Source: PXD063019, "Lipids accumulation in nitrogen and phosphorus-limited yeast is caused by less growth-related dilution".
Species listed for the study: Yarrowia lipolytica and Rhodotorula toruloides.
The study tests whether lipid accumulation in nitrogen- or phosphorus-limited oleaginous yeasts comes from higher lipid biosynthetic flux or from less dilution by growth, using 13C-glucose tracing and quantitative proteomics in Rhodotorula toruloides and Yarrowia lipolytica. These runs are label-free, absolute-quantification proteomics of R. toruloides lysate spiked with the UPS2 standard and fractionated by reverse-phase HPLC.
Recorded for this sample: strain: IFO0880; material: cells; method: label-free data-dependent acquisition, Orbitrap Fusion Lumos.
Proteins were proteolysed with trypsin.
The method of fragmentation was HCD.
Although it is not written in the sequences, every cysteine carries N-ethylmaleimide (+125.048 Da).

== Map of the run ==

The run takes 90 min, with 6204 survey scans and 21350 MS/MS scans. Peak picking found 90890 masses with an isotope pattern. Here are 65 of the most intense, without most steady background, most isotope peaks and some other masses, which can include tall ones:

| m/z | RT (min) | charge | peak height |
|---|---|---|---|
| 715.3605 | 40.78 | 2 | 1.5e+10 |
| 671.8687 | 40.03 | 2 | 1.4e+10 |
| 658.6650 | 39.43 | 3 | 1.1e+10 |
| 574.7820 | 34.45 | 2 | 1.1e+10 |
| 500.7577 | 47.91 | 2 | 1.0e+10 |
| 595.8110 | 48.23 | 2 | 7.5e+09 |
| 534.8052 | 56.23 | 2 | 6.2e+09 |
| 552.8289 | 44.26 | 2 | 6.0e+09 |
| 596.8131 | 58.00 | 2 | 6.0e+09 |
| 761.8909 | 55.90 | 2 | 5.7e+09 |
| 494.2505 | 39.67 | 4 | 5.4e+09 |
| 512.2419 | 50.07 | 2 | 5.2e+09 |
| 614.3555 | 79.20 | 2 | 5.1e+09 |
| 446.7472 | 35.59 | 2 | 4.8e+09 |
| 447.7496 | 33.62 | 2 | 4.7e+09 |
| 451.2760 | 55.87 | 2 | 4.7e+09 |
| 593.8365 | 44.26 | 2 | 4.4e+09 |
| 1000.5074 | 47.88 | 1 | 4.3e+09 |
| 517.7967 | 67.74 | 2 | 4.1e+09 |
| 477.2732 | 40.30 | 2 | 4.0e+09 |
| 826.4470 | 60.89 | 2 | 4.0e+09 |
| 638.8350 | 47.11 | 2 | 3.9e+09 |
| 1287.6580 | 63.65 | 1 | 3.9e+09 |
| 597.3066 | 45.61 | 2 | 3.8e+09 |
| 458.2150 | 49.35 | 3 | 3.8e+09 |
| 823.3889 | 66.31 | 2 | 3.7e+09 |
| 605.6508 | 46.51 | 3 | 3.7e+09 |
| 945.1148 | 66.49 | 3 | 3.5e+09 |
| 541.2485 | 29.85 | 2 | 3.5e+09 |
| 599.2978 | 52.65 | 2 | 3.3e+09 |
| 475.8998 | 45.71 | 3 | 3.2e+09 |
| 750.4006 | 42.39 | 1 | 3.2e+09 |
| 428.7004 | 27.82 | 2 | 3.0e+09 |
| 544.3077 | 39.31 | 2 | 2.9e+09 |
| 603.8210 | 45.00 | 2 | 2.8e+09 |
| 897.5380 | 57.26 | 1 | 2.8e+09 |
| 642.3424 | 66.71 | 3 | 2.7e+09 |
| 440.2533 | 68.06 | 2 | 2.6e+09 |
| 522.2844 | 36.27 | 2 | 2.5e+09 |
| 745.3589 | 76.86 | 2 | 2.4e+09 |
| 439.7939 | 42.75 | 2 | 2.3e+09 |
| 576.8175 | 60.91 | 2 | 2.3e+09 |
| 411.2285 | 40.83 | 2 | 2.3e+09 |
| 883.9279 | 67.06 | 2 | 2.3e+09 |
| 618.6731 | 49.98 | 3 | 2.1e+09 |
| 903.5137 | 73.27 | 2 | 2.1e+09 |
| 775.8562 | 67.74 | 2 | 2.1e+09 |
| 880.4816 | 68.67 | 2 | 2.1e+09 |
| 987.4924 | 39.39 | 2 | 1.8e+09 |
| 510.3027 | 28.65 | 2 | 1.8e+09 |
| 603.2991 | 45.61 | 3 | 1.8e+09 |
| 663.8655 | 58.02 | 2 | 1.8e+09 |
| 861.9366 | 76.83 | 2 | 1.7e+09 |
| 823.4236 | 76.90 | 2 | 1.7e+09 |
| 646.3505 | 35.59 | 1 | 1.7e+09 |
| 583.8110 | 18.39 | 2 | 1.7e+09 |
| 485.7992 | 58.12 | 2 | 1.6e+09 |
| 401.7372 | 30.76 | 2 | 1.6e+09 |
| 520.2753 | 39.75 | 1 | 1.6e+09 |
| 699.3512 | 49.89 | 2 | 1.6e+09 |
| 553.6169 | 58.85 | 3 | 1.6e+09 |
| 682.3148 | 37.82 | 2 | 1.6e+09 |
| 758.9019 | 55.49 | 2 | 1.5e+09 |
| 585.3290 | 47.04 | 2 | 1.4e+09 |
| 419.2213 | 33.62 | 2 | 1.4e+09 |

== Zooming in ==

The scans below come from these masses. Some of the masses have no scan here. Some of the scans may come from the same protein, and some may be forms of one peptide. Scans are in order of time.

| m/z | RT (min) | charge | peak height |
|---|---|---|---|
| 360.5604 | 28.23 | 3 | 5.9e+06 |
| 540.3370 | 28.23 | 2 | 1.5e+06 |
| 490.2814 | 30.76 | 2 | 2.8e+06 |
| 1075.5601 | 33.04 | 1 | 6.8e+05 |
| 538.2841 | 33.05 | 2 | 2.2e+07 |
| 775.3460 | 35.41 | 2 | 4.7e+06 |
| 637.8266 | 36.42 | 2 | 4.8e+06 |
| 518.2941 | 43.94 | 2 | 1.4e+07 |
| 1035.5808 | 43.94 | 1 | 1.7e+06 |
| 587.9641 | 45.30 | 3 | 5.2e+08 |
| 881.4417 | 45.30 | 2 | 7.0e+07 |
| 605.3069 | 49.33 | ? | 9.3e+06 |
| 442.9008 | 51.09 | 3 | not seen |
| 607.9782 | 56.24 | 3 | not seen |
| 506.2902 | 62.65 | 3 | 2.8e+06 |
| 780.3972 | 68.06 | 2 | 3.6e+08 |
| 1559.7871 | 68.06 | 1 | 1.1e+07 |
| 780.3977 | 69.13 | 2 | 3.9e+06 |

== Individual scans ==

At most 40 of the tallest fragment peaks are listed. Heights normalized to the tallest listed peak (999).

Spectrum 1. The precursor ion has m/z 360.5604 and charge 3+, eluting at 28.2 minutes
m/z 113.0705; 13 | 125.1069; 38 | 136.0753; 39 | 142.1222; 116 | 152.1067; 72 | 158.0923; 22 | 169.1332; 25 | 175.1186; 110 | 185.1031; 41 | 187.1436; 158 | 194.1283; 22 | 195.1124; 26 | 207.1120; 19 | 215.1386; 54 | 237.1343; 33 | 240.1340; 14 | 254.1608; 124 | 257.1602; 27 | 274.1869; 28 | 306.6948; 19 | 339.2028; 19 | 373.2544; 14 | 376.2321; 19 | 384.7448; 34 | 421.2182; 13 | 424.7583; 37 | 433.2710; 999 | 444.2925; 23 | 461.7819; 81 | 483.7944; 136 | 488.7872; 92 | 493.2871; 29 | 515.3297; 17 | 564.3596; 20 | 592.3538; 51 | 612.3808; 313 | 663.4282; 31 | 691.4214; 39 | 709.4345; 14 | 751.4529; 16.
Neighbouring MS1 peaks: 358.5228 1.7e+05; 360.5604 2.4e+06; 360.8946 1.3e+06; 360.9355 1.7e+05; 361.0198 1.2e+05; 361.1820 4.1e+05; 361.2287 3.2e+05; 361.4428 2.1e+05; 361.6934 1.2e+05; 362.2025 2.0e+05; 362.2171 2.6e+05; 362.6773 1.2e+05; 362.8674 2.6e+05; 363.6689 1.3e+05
Suggested sequence: LTPRPAAVVR
Conf.: 0.99
From: Small ribosomal subunit protein mS29 (AAT19DRAFT_16410, A0A2T0A3E7)
Peak labels:
y1: 175.1186
y2: 274.1869
y3: 373.2544
y4: 444.2925
y5: 515.3297
y6: 612.3808
y6²⁺: 306.6948
y7²⁺: 384.7448
y8²⁺: 433.2710
y9²⁺: 483.7944
b2: 215.1386
y1-NH3: 158.0923
y2-NH3: 257.1602
y7-NH3: 751.4529
y7-NH3²⁺: 376.2321
y8-NH3²⁺: 424.7583
a2: 187.1436
int PAA: 240.1340
int PR: 254.1608
int PAAV: 339.2028
int PRPAA: 493.2871
int PRPAAV: 592.3538

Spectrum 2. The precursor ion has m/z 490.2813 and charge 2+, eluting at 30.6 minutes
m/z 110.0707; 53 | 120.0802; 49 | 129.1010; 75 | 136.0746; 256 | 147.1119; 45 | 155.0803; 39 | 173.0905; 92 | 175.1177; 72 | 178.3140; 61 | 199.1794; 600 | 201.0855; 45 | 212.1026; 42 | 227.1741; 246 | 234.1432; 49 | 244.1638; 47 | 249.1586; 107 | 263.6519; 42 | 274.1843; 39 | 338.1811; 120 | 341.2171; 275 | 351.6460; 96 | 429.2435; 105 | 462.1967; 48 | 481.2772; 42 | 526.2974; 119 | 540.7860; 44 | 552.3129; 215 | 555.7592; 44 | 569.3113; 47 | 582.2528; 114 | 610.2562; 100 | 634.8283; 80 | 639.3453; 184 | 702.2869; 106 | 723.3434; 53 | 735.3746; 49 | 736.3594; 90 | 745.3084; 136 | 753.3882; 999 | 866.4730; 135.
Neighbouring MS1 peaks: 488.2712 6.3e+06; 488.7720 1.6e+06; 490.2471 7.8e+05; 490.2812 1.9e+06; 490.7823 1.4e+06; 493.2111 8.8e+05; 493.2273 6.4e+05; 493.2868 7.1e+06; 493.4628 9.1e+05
Suggested sequence: LLNSPNPPK
Conf.: 0.99
From: M-phase inducer phosphatase (FGENESH: predicted gene_7.196, A0A0K3CHD7)
Peak labels:
y1: 147.1119
y2: 244.1638
y5: 552.3129
y7: 753.3882
y8: 866.4730
b2: 227.1741
b3: 341.2171
b6: 639.3453
y1-H2O: 129.1010
y7-H2O: 735.3746
y7-NH3: 736.3594
a2: 199.1794
parent-H2O²⁺: 481.2772
int PN: 212.1026

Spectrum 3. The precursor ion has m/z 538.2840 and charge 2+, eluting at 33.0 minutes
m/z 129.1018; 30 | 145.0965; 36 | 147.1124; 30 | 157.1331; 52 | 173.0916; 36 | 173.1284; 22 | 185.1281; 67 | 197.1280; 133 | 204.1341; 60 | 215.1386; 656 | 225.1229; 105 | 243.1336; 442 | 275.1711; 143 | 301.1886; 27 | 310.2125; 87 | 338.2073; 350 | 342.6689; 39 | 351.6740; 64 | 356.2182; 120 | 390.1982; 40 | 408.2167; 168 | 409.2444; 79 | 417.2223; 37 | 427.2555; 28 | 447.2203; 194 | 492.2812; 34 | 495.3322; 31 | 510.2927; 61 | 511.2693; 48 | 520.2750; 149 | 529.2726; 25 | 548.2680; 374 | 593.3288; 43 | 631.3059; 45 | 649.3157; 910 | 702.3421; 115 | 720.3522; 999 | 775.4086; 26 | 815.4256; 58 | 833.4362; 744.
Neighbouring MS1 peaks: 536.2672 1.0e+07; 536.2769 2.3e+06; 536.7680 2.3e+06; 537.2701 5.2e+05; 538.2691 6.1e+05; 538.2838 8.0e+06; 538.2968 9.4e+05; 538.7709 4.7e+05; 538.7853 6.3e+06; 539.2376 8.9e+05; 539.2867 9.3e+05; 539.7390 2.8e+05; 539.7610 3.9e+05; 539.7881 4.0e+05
Suggested sequence: ELLATTGDAGK
Conf.: 0.99
From: arginyltransferase (AAT19DRAFT_12516, A0A2T0AGG3)
Peak labels:
y1: 147.1124
y2: 204.1341
y3: 275.1711
y4: 390.1982
y5: 447.2203
y6: 548.2680
y7: 649.3157
y8: 720.3522
y9: 833.4362
y9²⁺: 417.2223
b2: 243.1336
b3: 356.2182
b4: 427.2555
y1-H2O: 129.1018
y7-H2O: 631.3059
y8-H2O: 702.3421
y8-H2O²⁺: 351.6740
y9-H2O: 815.4256
y9-H2O²⁺: 408.2167
b2-H2O: 225.1229
b3-H2O: 338.2073
b4-H2O: 409.2444
b5-H2O: 510.2927
a2: 215.1386
int AT-CO: 145.0965
int LA-CO: 157.1331
int AT: 173.0916
int LA: 185.1281

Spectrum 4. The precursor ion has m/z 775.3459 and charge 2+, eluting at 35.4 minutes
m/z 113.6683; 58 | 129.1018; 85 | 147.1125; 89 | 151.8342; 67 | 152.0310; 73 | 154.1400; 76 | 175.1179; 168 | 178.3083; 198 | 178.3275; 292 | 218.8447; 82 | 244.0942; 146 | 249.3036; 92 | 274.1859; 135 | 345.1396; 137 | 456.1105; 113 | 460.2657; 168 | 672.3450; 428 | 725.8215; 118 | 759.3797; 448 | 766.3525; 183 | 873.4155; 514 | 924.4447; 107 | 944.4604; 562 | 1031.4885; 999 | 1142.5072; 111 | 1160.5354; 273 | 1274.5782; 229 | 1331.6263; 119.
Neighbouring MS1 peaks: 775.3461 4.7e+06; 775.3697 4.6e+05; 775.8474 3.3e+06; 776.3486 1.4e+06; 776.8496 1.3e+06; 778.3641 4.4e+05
Suggested sequence: SSTNESANSPDWVR
Conf.: 0.99
From: Autophagy-related protein 2 (FGENESH: predicted gene_4.80, A0A0K3CC23)
Peak labels:
y1: 175.1179
y2: 274.1859
y3: 460.2657
y5: 672.3450
y6: 759.3797
y7: 873.4155
y8: 944.4604
y9: 1031.4885
y10: 1160.5354
y11: 1274.5782
y10-H2O: 1142.5072
parent-H2O²⁺: 766.3525
int NE: 244.0942
int TNE: 345.1396

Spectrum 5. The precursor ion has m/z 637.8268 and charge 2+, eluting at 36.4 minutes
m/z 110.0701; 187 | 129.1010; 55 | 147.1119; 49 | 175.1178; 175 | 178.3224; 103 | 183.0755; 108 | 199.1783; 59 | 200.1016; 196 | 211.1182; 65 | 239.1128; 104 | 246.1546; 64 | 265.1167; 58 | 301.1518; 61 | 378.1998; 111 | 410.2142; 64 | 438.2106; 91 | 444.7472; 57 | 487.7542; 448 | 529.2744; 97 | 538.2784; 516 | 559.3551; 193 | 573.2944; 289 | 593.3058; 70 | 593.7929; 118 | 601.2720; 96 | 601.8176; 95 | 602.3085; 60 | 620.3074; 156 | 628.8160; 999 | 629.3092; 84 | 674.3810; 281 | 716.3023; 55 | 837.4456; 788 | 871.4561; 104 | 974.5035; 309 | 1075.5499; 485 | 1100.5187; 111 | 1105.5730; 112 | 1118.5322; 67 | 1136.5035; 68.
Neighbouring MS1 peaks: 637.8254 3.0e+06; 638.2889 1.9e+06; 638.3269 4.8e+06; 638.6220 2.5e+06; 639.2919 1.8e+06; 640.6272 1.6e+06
Suggested sequence: AQTHYDSLLAR
Conf.: 0.99
From: Proteophosphoglycan ppg4 (FGENESH: predicted gene_8.405, A0A0K3CG39)
Peak labels:
y1: 175.1178
y2: 246.1546
y5: 559.3551
y6: 674.3810
y7: 837.4456
y8: 974.5035
y8²⁺: 487.7542
y9: 1075.5499
y9²⁺: 538.2784
y10²⁺: 602.3085
b2: 200.1016
b3: 301.1518
b4: 438.2106
b5: 601.2720
b6: 716.3023
y9-H2O²⁺: 529.2744
y10-H2O²⁺: 593.3058
y10-NH3²⁺: 593.7929
b2-NH3: 183.0755
a4: 410.2142
parent-H2O²⁺: 628.8160
parent-NH3²⁺: 629.3092
int TH-CO: 211.1182
int TH: 239.1128
immonium H: 110.0701

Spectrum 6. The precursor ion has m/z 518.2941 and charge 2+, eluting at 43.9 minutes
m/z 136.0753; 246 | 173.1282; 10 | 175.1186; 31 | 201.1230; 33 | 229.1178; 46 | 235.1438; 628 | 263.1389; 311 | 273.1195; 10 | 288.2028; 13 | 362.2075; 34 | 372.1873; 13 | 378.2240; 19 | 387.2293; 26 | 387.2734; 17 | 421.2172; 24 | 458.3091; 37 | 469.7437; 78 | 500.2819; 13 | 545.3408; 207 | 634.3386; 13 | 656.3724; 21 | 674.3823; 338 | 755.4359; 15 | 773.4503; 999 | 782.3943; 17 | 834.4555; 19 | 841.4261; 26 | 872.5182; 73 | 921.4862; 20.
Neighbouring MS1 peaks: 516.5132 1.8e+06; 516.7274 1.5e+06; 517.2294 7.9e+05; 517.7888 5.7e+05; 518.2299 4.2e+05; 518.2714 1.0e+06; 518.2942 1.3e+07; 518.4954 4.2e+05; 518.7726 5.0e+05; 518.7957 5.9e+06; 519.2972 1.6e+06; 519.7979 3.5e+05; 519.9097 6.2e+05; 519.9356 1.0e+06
Suggested sequence: YVVESAVIR
Conf.: 0.99
From: Polyketide cyclase/dehydrase family protein (Rt10032_c13g5100, A0A511KL33)
Peak labels:
y1: 175.1186
y2: 288.2028
y3: 387.2734
y4: 458.3091
y5: 545.3408
y6: 674.3823
y7: 773.4503
y7²⁺: 387.2293
y8: 872.5182
b2: 263.1389
b3: 362.2075
y6-H2O: 656.3724
y7-H2O: 755.4359
y7-H2O²⁺: 378.2240
a2: 235.1438
int VE-CO: 201.1230
int VE: 229.1178
immonium Y: 136.0753

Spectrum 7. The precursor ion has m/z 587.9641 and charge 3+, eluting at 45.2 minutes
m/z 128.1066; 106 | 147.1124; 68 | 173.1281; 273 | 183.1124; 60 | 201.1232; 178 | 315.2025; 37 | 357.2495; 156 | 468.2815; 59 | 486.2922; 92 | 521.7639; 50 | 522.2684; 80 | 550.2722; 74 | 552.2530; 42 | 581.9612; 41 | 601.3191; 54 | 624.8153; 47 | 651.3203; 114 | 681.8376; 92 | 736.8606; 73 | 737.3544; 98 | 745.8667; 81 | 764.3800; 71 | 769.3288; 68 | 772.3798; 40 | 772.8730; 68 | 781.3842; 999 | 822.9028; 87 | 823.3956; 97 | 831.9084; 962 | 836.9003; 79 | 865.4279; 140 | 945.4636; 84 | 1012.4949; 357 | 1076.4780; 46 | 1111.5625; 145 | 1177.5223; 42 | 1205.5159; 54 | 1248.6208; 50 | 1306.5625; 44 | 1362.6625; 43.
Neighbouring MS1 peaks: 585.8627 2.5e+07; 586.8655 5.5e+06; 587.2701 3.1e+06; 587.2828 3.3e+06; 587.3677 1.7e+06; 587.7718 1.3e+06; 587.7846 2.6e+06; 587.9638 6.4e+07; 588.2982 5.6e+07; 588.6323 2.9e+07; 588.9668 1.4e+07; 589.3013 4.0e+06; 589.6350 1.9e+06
Suggested sequence: VTAQNHVFTYDEPIK
Conf.: 0.99
From: Proteasome subunit alpha type (FGENESH: predicted gene_12.150, A0A061ASZ8)
Peak labels:
y1: 147.1124
y3: 357.2495
y4: 486.2922
y5: 601.3191
y6: 764.3800
y7: 865.4279
y8: 1012.4949
y9: 1111.5625
y10: 1248.6208
y10²⁺: 624.8153
y11: 1362.6625
y11²⁺: 681.8376
y12²⁺: 745.8667
y13²⁺: 781.3842
y14²⁺: 831.9084
b2: 201.1232
b6: 651.3203
y4-H2O: 468.2815
y12-H2O²⁺: 736.8606
y12-NH3²⁺: 737.3544
y13-H2O²⁺: 772.3798
y13-NH3²⁺: 772.8730
y14-H2O²⁺: 822.9028
y14-NH3²⁺: 823.3956
b2-H2O: 183.1124
a2: 173.1281
parent-H2O³⁺: 581.9612

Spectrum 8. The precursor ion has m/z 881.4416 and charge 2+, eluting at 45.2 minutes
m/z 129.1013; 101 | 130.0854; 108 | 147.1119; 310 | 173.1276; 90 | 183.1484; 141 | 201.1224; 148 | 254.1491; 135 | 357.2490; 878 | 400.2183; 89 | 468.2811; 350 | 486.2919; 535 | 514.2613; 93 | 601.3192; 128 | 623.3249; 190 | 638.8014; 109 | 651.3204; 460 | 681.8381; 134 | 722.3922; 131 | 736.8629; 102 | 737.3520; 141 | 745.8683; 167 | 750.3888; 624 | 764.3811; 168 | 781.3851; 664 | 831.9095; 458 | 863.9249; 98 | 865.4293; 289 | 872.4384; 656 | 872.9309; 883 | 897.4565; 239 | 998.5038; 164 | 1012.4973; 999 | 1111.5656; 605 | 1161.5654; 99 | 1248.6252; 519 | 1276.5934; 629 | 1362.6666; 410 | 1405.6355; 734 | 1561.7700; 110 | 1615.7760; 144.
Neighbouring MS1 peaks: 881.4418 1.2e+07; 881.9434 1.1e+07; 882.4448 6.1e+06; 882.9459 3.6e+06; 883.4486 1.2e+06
Same neutral mass as scan 7, at another charge and at about the same time. Shared peaks include that scan's y8, y9, y10, y11, y11²⁺, y12²⁺, y13²⁺ and y14²⁺.
Suggested sequence: VTAQNHVFTYDEPIK
Conf.: 0.99
From: Proteasome subunit alpha type (FGENESH: predicted gene_12.150, A0A061ASZ8)
Peak labels:
y1: 147.1119
y3: 357.2490
y4: 486.2919
y5: 601.3192
y6: 764.3811
y7: 865.4293
y8: 1012.4973
y9: 1111.5656
y10: 1248.6252
y11: 1362.6666
y11²⁺: 681.8381
y12²⁺: 745.8683
y13: 1561.7700
y13²⁺: 781.3851
y14²⁺: 831.9095
b2: 201.1224
b4: 400.2183
b5: 514.2613
b6: 651.3204
b7: 750.3888
b8: 897.4565
b9: 998.5038
b10: 1161.5654
b11: 1276.5934
b11²⁺: 638.8014
b12: 1405.6355
b14: 1615.7760
y1-H2O: 129.1013
y1-NH3: 130.0854
y4-H2O: 468.2811
y12-H2O²⁺: 736.8629
y12-NH3²⁺: 737.3520
b3-H2O: 254.1491
a2: 173.1276
a6: 623.3249
a7: 722.3922
parent-H2O²⁺: 872.4384
parent-NH3²⁺: 872.9309

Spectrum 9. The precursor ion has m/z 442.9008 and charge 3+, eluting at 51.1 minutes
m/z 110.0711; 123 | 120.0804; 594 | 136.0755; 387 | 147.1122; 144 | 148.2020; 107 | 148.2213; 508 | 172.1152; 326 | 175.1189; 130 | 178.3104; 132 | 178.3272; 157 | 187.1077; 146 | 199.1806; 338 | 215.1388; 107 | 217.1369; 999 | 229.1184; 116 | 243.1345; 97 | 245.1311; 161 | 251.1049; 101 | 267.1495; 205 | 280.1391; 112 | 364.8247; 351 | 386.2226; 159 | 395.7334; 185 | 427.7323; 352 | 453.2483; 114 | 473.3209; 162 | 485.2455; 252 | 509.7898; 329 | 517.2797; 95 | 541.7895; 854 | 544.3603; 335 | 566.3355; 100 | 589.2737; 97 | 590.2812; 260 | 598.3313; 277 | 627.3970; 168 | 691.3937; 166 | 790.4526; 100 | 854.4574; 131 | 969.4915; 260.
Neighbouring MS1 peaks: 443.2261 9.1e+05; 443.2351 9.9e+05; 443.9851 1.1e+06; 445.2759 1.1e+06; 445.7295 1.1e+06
Suggested sequence: MLLDYM[Oxidation]AGLRK
Conf.: 0.99
From: Small ribosomal subunit protein mS29 (AAT19DRAFT_16410, A0A2T0A3E7)
Peak labels:
y1: 147.1122
y4: 473.3209
y5: 544.3603
y6: 691.3937
y7: 854.4574
y7²⁺: 427.7323
y8: 969.4915
y8²⁺: 485.2455
y9²⁺: 541.7895
y10²⁺: 598.3313
b2: 245.1311
y6-CH4SO: 627.3970
y7-CH4SO²⁺: 395.7334
y8-CH4SO²⁺: 453.2483
y9-CH4SO²⁺: 509.7898
y10-CH4SO²⁺: 566.3355
a2: 217.1369
int LD: 229.1184
immonium Y: 136.0755

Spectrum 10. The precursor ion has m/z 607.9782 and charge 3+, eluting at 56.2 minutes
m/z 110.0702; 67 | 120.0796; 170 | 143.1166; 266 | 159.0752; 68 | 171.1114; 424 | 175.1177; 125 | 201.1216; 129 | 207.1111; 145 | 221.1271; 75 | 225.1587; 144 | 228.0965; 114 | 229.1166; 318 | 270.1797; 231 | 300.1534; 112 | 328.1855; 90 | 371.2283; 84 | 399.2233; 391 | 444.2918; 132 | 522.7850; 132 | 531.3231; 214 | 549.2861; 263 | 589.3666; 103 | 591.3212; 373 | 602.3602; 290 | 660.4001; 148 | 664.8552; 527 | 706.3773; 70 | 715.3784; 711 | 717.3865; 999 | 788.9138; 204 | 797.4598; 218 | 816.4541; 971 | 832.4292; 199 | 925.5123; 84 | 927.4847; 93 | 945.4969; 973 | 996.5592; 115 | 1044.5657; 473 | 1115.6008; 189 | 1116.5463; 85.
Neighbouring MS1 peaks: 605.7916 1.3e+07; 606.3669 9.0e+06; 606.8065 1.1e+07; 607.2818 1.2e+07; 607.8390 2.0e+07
Suggested sequence: ASSFTFGQAQHASTLLR
Conf.: 0.99
From: M-phase inducer phosphatase (FGENESH: predicted gene_7.196, A0A0K3CHD7)
Peak labels:
y1: 175.1177
y5: 589.3666
y6: 660.4001
y7: 797.4598
y8: 925.5123
y9: 996.5592
y11²⁺: 591.3212
y12²⁺: 664.8552
y13²⁺: 715.3784
y14²⁺: 788.9138
y15²⁺: 832.4292
b2: 159.0752
y13-H2O²⁺: 706.3773
b3-H2O: 228.0965
immonium H: 110.0702
immonium F: 120.0796
Another precursor seems to contribute: VAVEVDASGLVR, charge 2, m/z 607.84; its peaks: b2 171.1114, b3 270.1797, b4 399.2233, y4 444.2918, y5 531.3231, y6 602.3602, y7 717.3865, y8 816.4541, y9 945.4969, y10 1044.5657, y11 1115.6008

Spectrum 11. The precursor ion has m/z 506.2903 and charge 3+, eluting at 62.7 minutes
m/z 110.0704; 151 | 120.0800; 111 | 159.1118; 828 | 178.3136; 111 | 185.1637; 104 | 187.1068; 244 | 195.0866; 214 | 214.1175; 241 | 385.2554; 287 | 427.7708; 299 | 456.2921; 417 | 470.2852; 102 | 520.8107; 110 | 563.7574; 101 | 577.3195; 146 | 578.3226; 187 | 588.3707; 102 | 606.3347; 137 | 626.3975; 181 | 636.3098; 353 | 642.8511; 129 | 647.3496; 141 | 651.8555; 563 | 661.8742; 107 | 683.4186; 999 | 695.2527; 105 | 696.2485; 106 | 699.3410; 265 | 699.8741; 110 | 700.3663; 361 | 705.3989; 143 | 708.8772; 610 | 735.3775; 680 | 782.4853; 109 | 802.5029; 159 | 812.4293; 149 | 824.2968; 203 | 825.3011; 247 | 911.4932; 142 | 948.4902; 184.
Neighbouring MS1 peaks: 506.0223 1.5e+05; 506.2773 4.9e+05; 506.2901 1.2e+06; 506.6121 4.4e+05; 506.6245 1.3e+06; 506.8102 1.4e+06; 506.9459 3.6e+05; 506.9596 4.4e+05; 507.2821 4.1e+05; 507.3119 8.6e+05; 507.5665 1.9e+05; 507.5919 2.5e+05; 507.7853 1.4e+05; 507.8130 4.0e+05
Suggested sequence: AHQLADVVGGIAPIR
Conf.: 0.99
From: Autophagy-related protein 2 (FGENESH: predicted gene_4.80, A0A0K3CC23)
Peak labels:
y3: 385.2554
y4: 456.2921
y6: 626.3975
y7: 683.4186
y8: 782.4853
b6: 636.3098
b7: 735.3775
b10: 948.4902
b13-H2O²⁺: 606.3347
int VGG: 214.1175
immonium H: 110.0704

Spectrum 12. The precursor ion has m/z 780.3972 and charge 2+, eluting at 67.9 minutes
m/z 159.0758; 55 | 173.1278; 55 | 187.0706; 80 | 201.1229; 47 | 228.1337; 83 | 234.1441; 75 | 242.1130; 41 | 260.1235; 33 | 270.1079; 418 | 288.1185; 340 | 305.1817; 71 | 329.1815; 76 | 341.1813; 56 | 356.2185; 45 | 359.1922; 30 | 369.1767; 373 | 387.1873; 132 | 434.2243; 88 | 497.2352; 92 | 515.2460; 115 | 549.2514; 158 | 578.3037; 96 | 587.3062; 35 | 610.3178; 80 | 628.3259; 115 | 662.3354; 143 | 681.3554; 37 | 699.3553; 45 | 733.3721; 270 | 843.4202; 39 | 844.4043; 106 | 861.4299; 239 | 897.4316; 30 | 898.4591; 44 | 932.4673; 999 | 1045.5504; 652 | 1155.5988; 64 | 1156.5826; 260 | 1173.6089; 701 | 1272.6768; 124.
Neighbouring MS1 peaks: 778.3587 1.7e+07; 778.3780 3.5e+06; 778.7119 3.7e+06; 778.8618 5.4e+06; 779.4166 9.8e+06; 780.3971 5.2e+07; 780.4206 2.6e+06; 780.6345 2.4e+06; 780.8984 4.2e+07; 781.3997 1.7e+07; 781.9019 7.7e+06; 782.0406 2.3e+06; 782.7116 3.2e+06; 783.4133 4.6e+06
Suggested sequence: DATVQIAQALDEASK
Conf.: 0.99
From: Small ribosomal subunit protein mS29 (AAT19DRAFT_16410, A0A2T0A3E7)
Peak labels:
y2: 234.1441
y3: 305.1817
y4: 434.2243
y5: 549.2514
y6: 662.3354
y7: 733.3721
y8: 861.4299
y9: 932.4673
y10: 1045.5504
y11: 1173.6089
y11²⁺: 587.3062
y12: 1272.6768
b2: 187.0706
b3: 288.1185
b4: 387.1873
b5: 515.2460
b6: 628.3259
b9: 898.4591
y8-H2O: 843.4202
y8-NH3: 844.4043
y11-H2O: 1155.5988
y11-NH3: 1156.5826
y11-H2O²⁺: 578.3037
b3-H2O: 270.1079
b4-H2O: 369.1767
b5-H2O: 497.2352
b6-H2O: 610.3178
b7-H2O: 681.3554
a2: 159.0758
a3: 260.1235
a4: 359.1922
int TV-CO: 173.1278
int TV: 201.1229
int VQ: 228.1337
int TVQ: 329.1815

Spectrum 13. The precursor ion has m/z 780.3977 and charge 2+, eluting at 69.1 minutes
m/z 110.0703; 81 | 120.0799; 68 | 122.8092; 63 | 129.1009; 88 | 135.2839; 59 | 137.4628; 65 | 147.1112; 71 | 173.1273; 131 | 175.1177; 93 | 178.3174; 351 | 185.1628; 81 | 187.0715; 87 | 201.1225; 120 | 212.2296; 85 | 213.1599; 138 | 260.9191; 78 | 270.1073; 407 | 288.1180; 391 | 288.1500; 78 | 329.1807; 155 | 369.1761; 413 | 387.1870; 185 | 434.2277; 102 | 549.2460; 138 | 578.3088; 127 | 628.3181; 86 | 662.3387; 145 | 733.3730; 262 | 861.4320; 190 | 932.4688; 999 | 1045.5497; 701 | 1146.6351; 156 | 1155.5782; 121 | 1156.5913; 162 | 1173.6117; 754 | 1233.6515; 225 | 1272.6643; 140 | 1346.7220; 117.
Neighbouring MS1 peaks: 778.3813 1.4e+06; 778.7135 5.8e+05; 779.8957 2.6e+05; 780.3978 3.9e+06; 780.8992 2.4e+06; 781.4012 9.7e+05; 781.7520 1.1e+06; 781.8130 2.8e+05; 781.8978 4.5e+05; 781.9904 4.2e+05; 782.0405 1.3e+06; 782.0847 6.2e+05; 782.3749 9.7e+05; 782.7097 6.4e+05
Same precursor as scan 12. Recurring here: scan 12's y5, y6, y7, y8, y9, y10, y11 and y12.
Suggested sequence: DATVQIAQALDEASK
Conf.: 0.99
From: Small ribosomal subunit protein mS29 (AAT19DRAFT_16410, A0A2T0A3E7)
Peak labels:
y1: 147.1112
y4: 434.2277
y5: 549.2460
y6: 662.3387
y7: 733.3730
y8: 861.4320
y9: 932.4688
y10: 1045.5497
y11: 1173.6117
y12: 1272.6643
b2: 187.0715
b3: 288.1180
b4: 387.1870
y1-H2O: 129.1009
y3-NH3: 288.1500
y11-NH3: 1156.5913
y11-H2O²⁺: 578.3088
b3-H2O: 270.1073
b4-H2O: 369.1761
int TV-CO: 173.1273
int TV: 201.1225
int TVQ: 329.1807

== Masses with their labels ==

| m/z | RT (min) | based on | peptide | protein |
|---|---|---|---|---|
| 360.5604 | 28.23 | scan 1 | LTPRPAAVVR | Small ribosomal subunit protein mS29 (A0A2T0A3E7) |
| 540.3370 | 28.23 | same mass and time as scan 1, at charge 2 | LTPRPAAVVR | Small ribosomal subunit protein mS29 (A0A2T0A3E7) |
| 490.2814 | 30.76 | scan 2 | LLNSPNPPK | M-phase inducer phosphatase (A0A0K3CHD7) |
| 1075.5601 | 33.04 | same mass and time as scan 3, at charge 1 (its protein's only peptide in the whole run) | ELLATTGDAGK | arginyltransferase (A0A2T0AGG3) (rests on one peptide) |
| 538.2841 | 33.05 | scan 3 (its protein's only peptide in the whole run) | ELLATTGDAGK | arginyltransferase (A0A2T0AGG3) (rests on one peptide) |
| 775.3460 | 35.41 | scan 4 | SSTNESANSPDWVR | Autophagy-related protein 2 (A0A0K3CC23) |
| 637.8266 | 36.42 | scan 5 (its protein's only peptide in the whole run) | AQTHYDSLLAR | Proteophosphoglycan ppg4 (A0A0K3CG39) (rests on one peptide) |
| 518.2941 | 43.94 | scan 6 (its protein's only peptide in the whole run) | YVVESAVIR | Polyketide cyclase/dehydrase family protein (A0A511KL33) (rests on one peptide) |
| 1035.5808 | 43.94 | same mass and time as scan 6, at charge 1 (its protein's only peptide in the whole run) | YVVESAVIR | Polyketide cyclase/dehydrase family protein (A0A511KL33) (rests on one peptide) |
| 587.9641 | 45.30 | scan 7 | VTAQNHVFTYDEPIK | Proteasome subunit alpha type (A0A061ASZ8) |
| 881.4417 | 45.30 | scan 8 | VTAQNHVFTYDEPIK | Proteasome subunit alpha type (A0A061ASZ8) |
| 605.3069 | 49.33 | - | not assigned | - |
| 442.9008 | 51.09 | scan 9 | MLLDYM[Oxidation]AGLRK | Small ribosomal subunit protein mS29 (A0A2T0A3E7) |
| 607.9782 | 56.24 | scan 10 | ASSFTFGQAQHASTLLR | M-phase inducer phosphatase (A0A0K3CHD7) |
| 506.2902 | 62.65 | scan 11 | AHQLADVVGGIAPIR | Autophagy-related protein 2 (A0A0K3CC23) |
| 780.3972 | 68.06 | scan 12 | DATVQIAQALDEASK | Small ribosomal subunit protein mS29 (A0A2T0A3E7) |
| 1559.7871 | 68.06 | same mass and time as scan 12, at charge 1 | DATVQIAQALDEASK | Small ribosomal subunit protein mS29 (A0A2T0A3E7) |
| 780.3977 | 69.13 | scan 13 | DATVQIAQALDEASK | Small ribosomal subunit protein mS29 (A0A2T0A3E7) |

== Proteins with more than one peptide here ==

- Scans 1, 9, 12 and 13: 3 peptides of Small ribosomal subunit protein mS29 (AAT19DRAFT_16410, A0A2T0A3E7). These scans cover residues 120-144 and 315-325 of its 445 residues.
- Scans 2 and 10: 2 peptides of M-phase inducer phosphatase (FGENESH: predicted gene_7.196, A0A0K3CHD7). These scans cover residues 661-669 and 773-789 of its 926 residues.
- Scans 4 and 11: 2 peptides of Autophagy-related protein 2 (FGENESH: predicted gene_4.80, A0A0K3CC23). These scans cover residues 610-623 and 1752-1766 of its 1970 residues.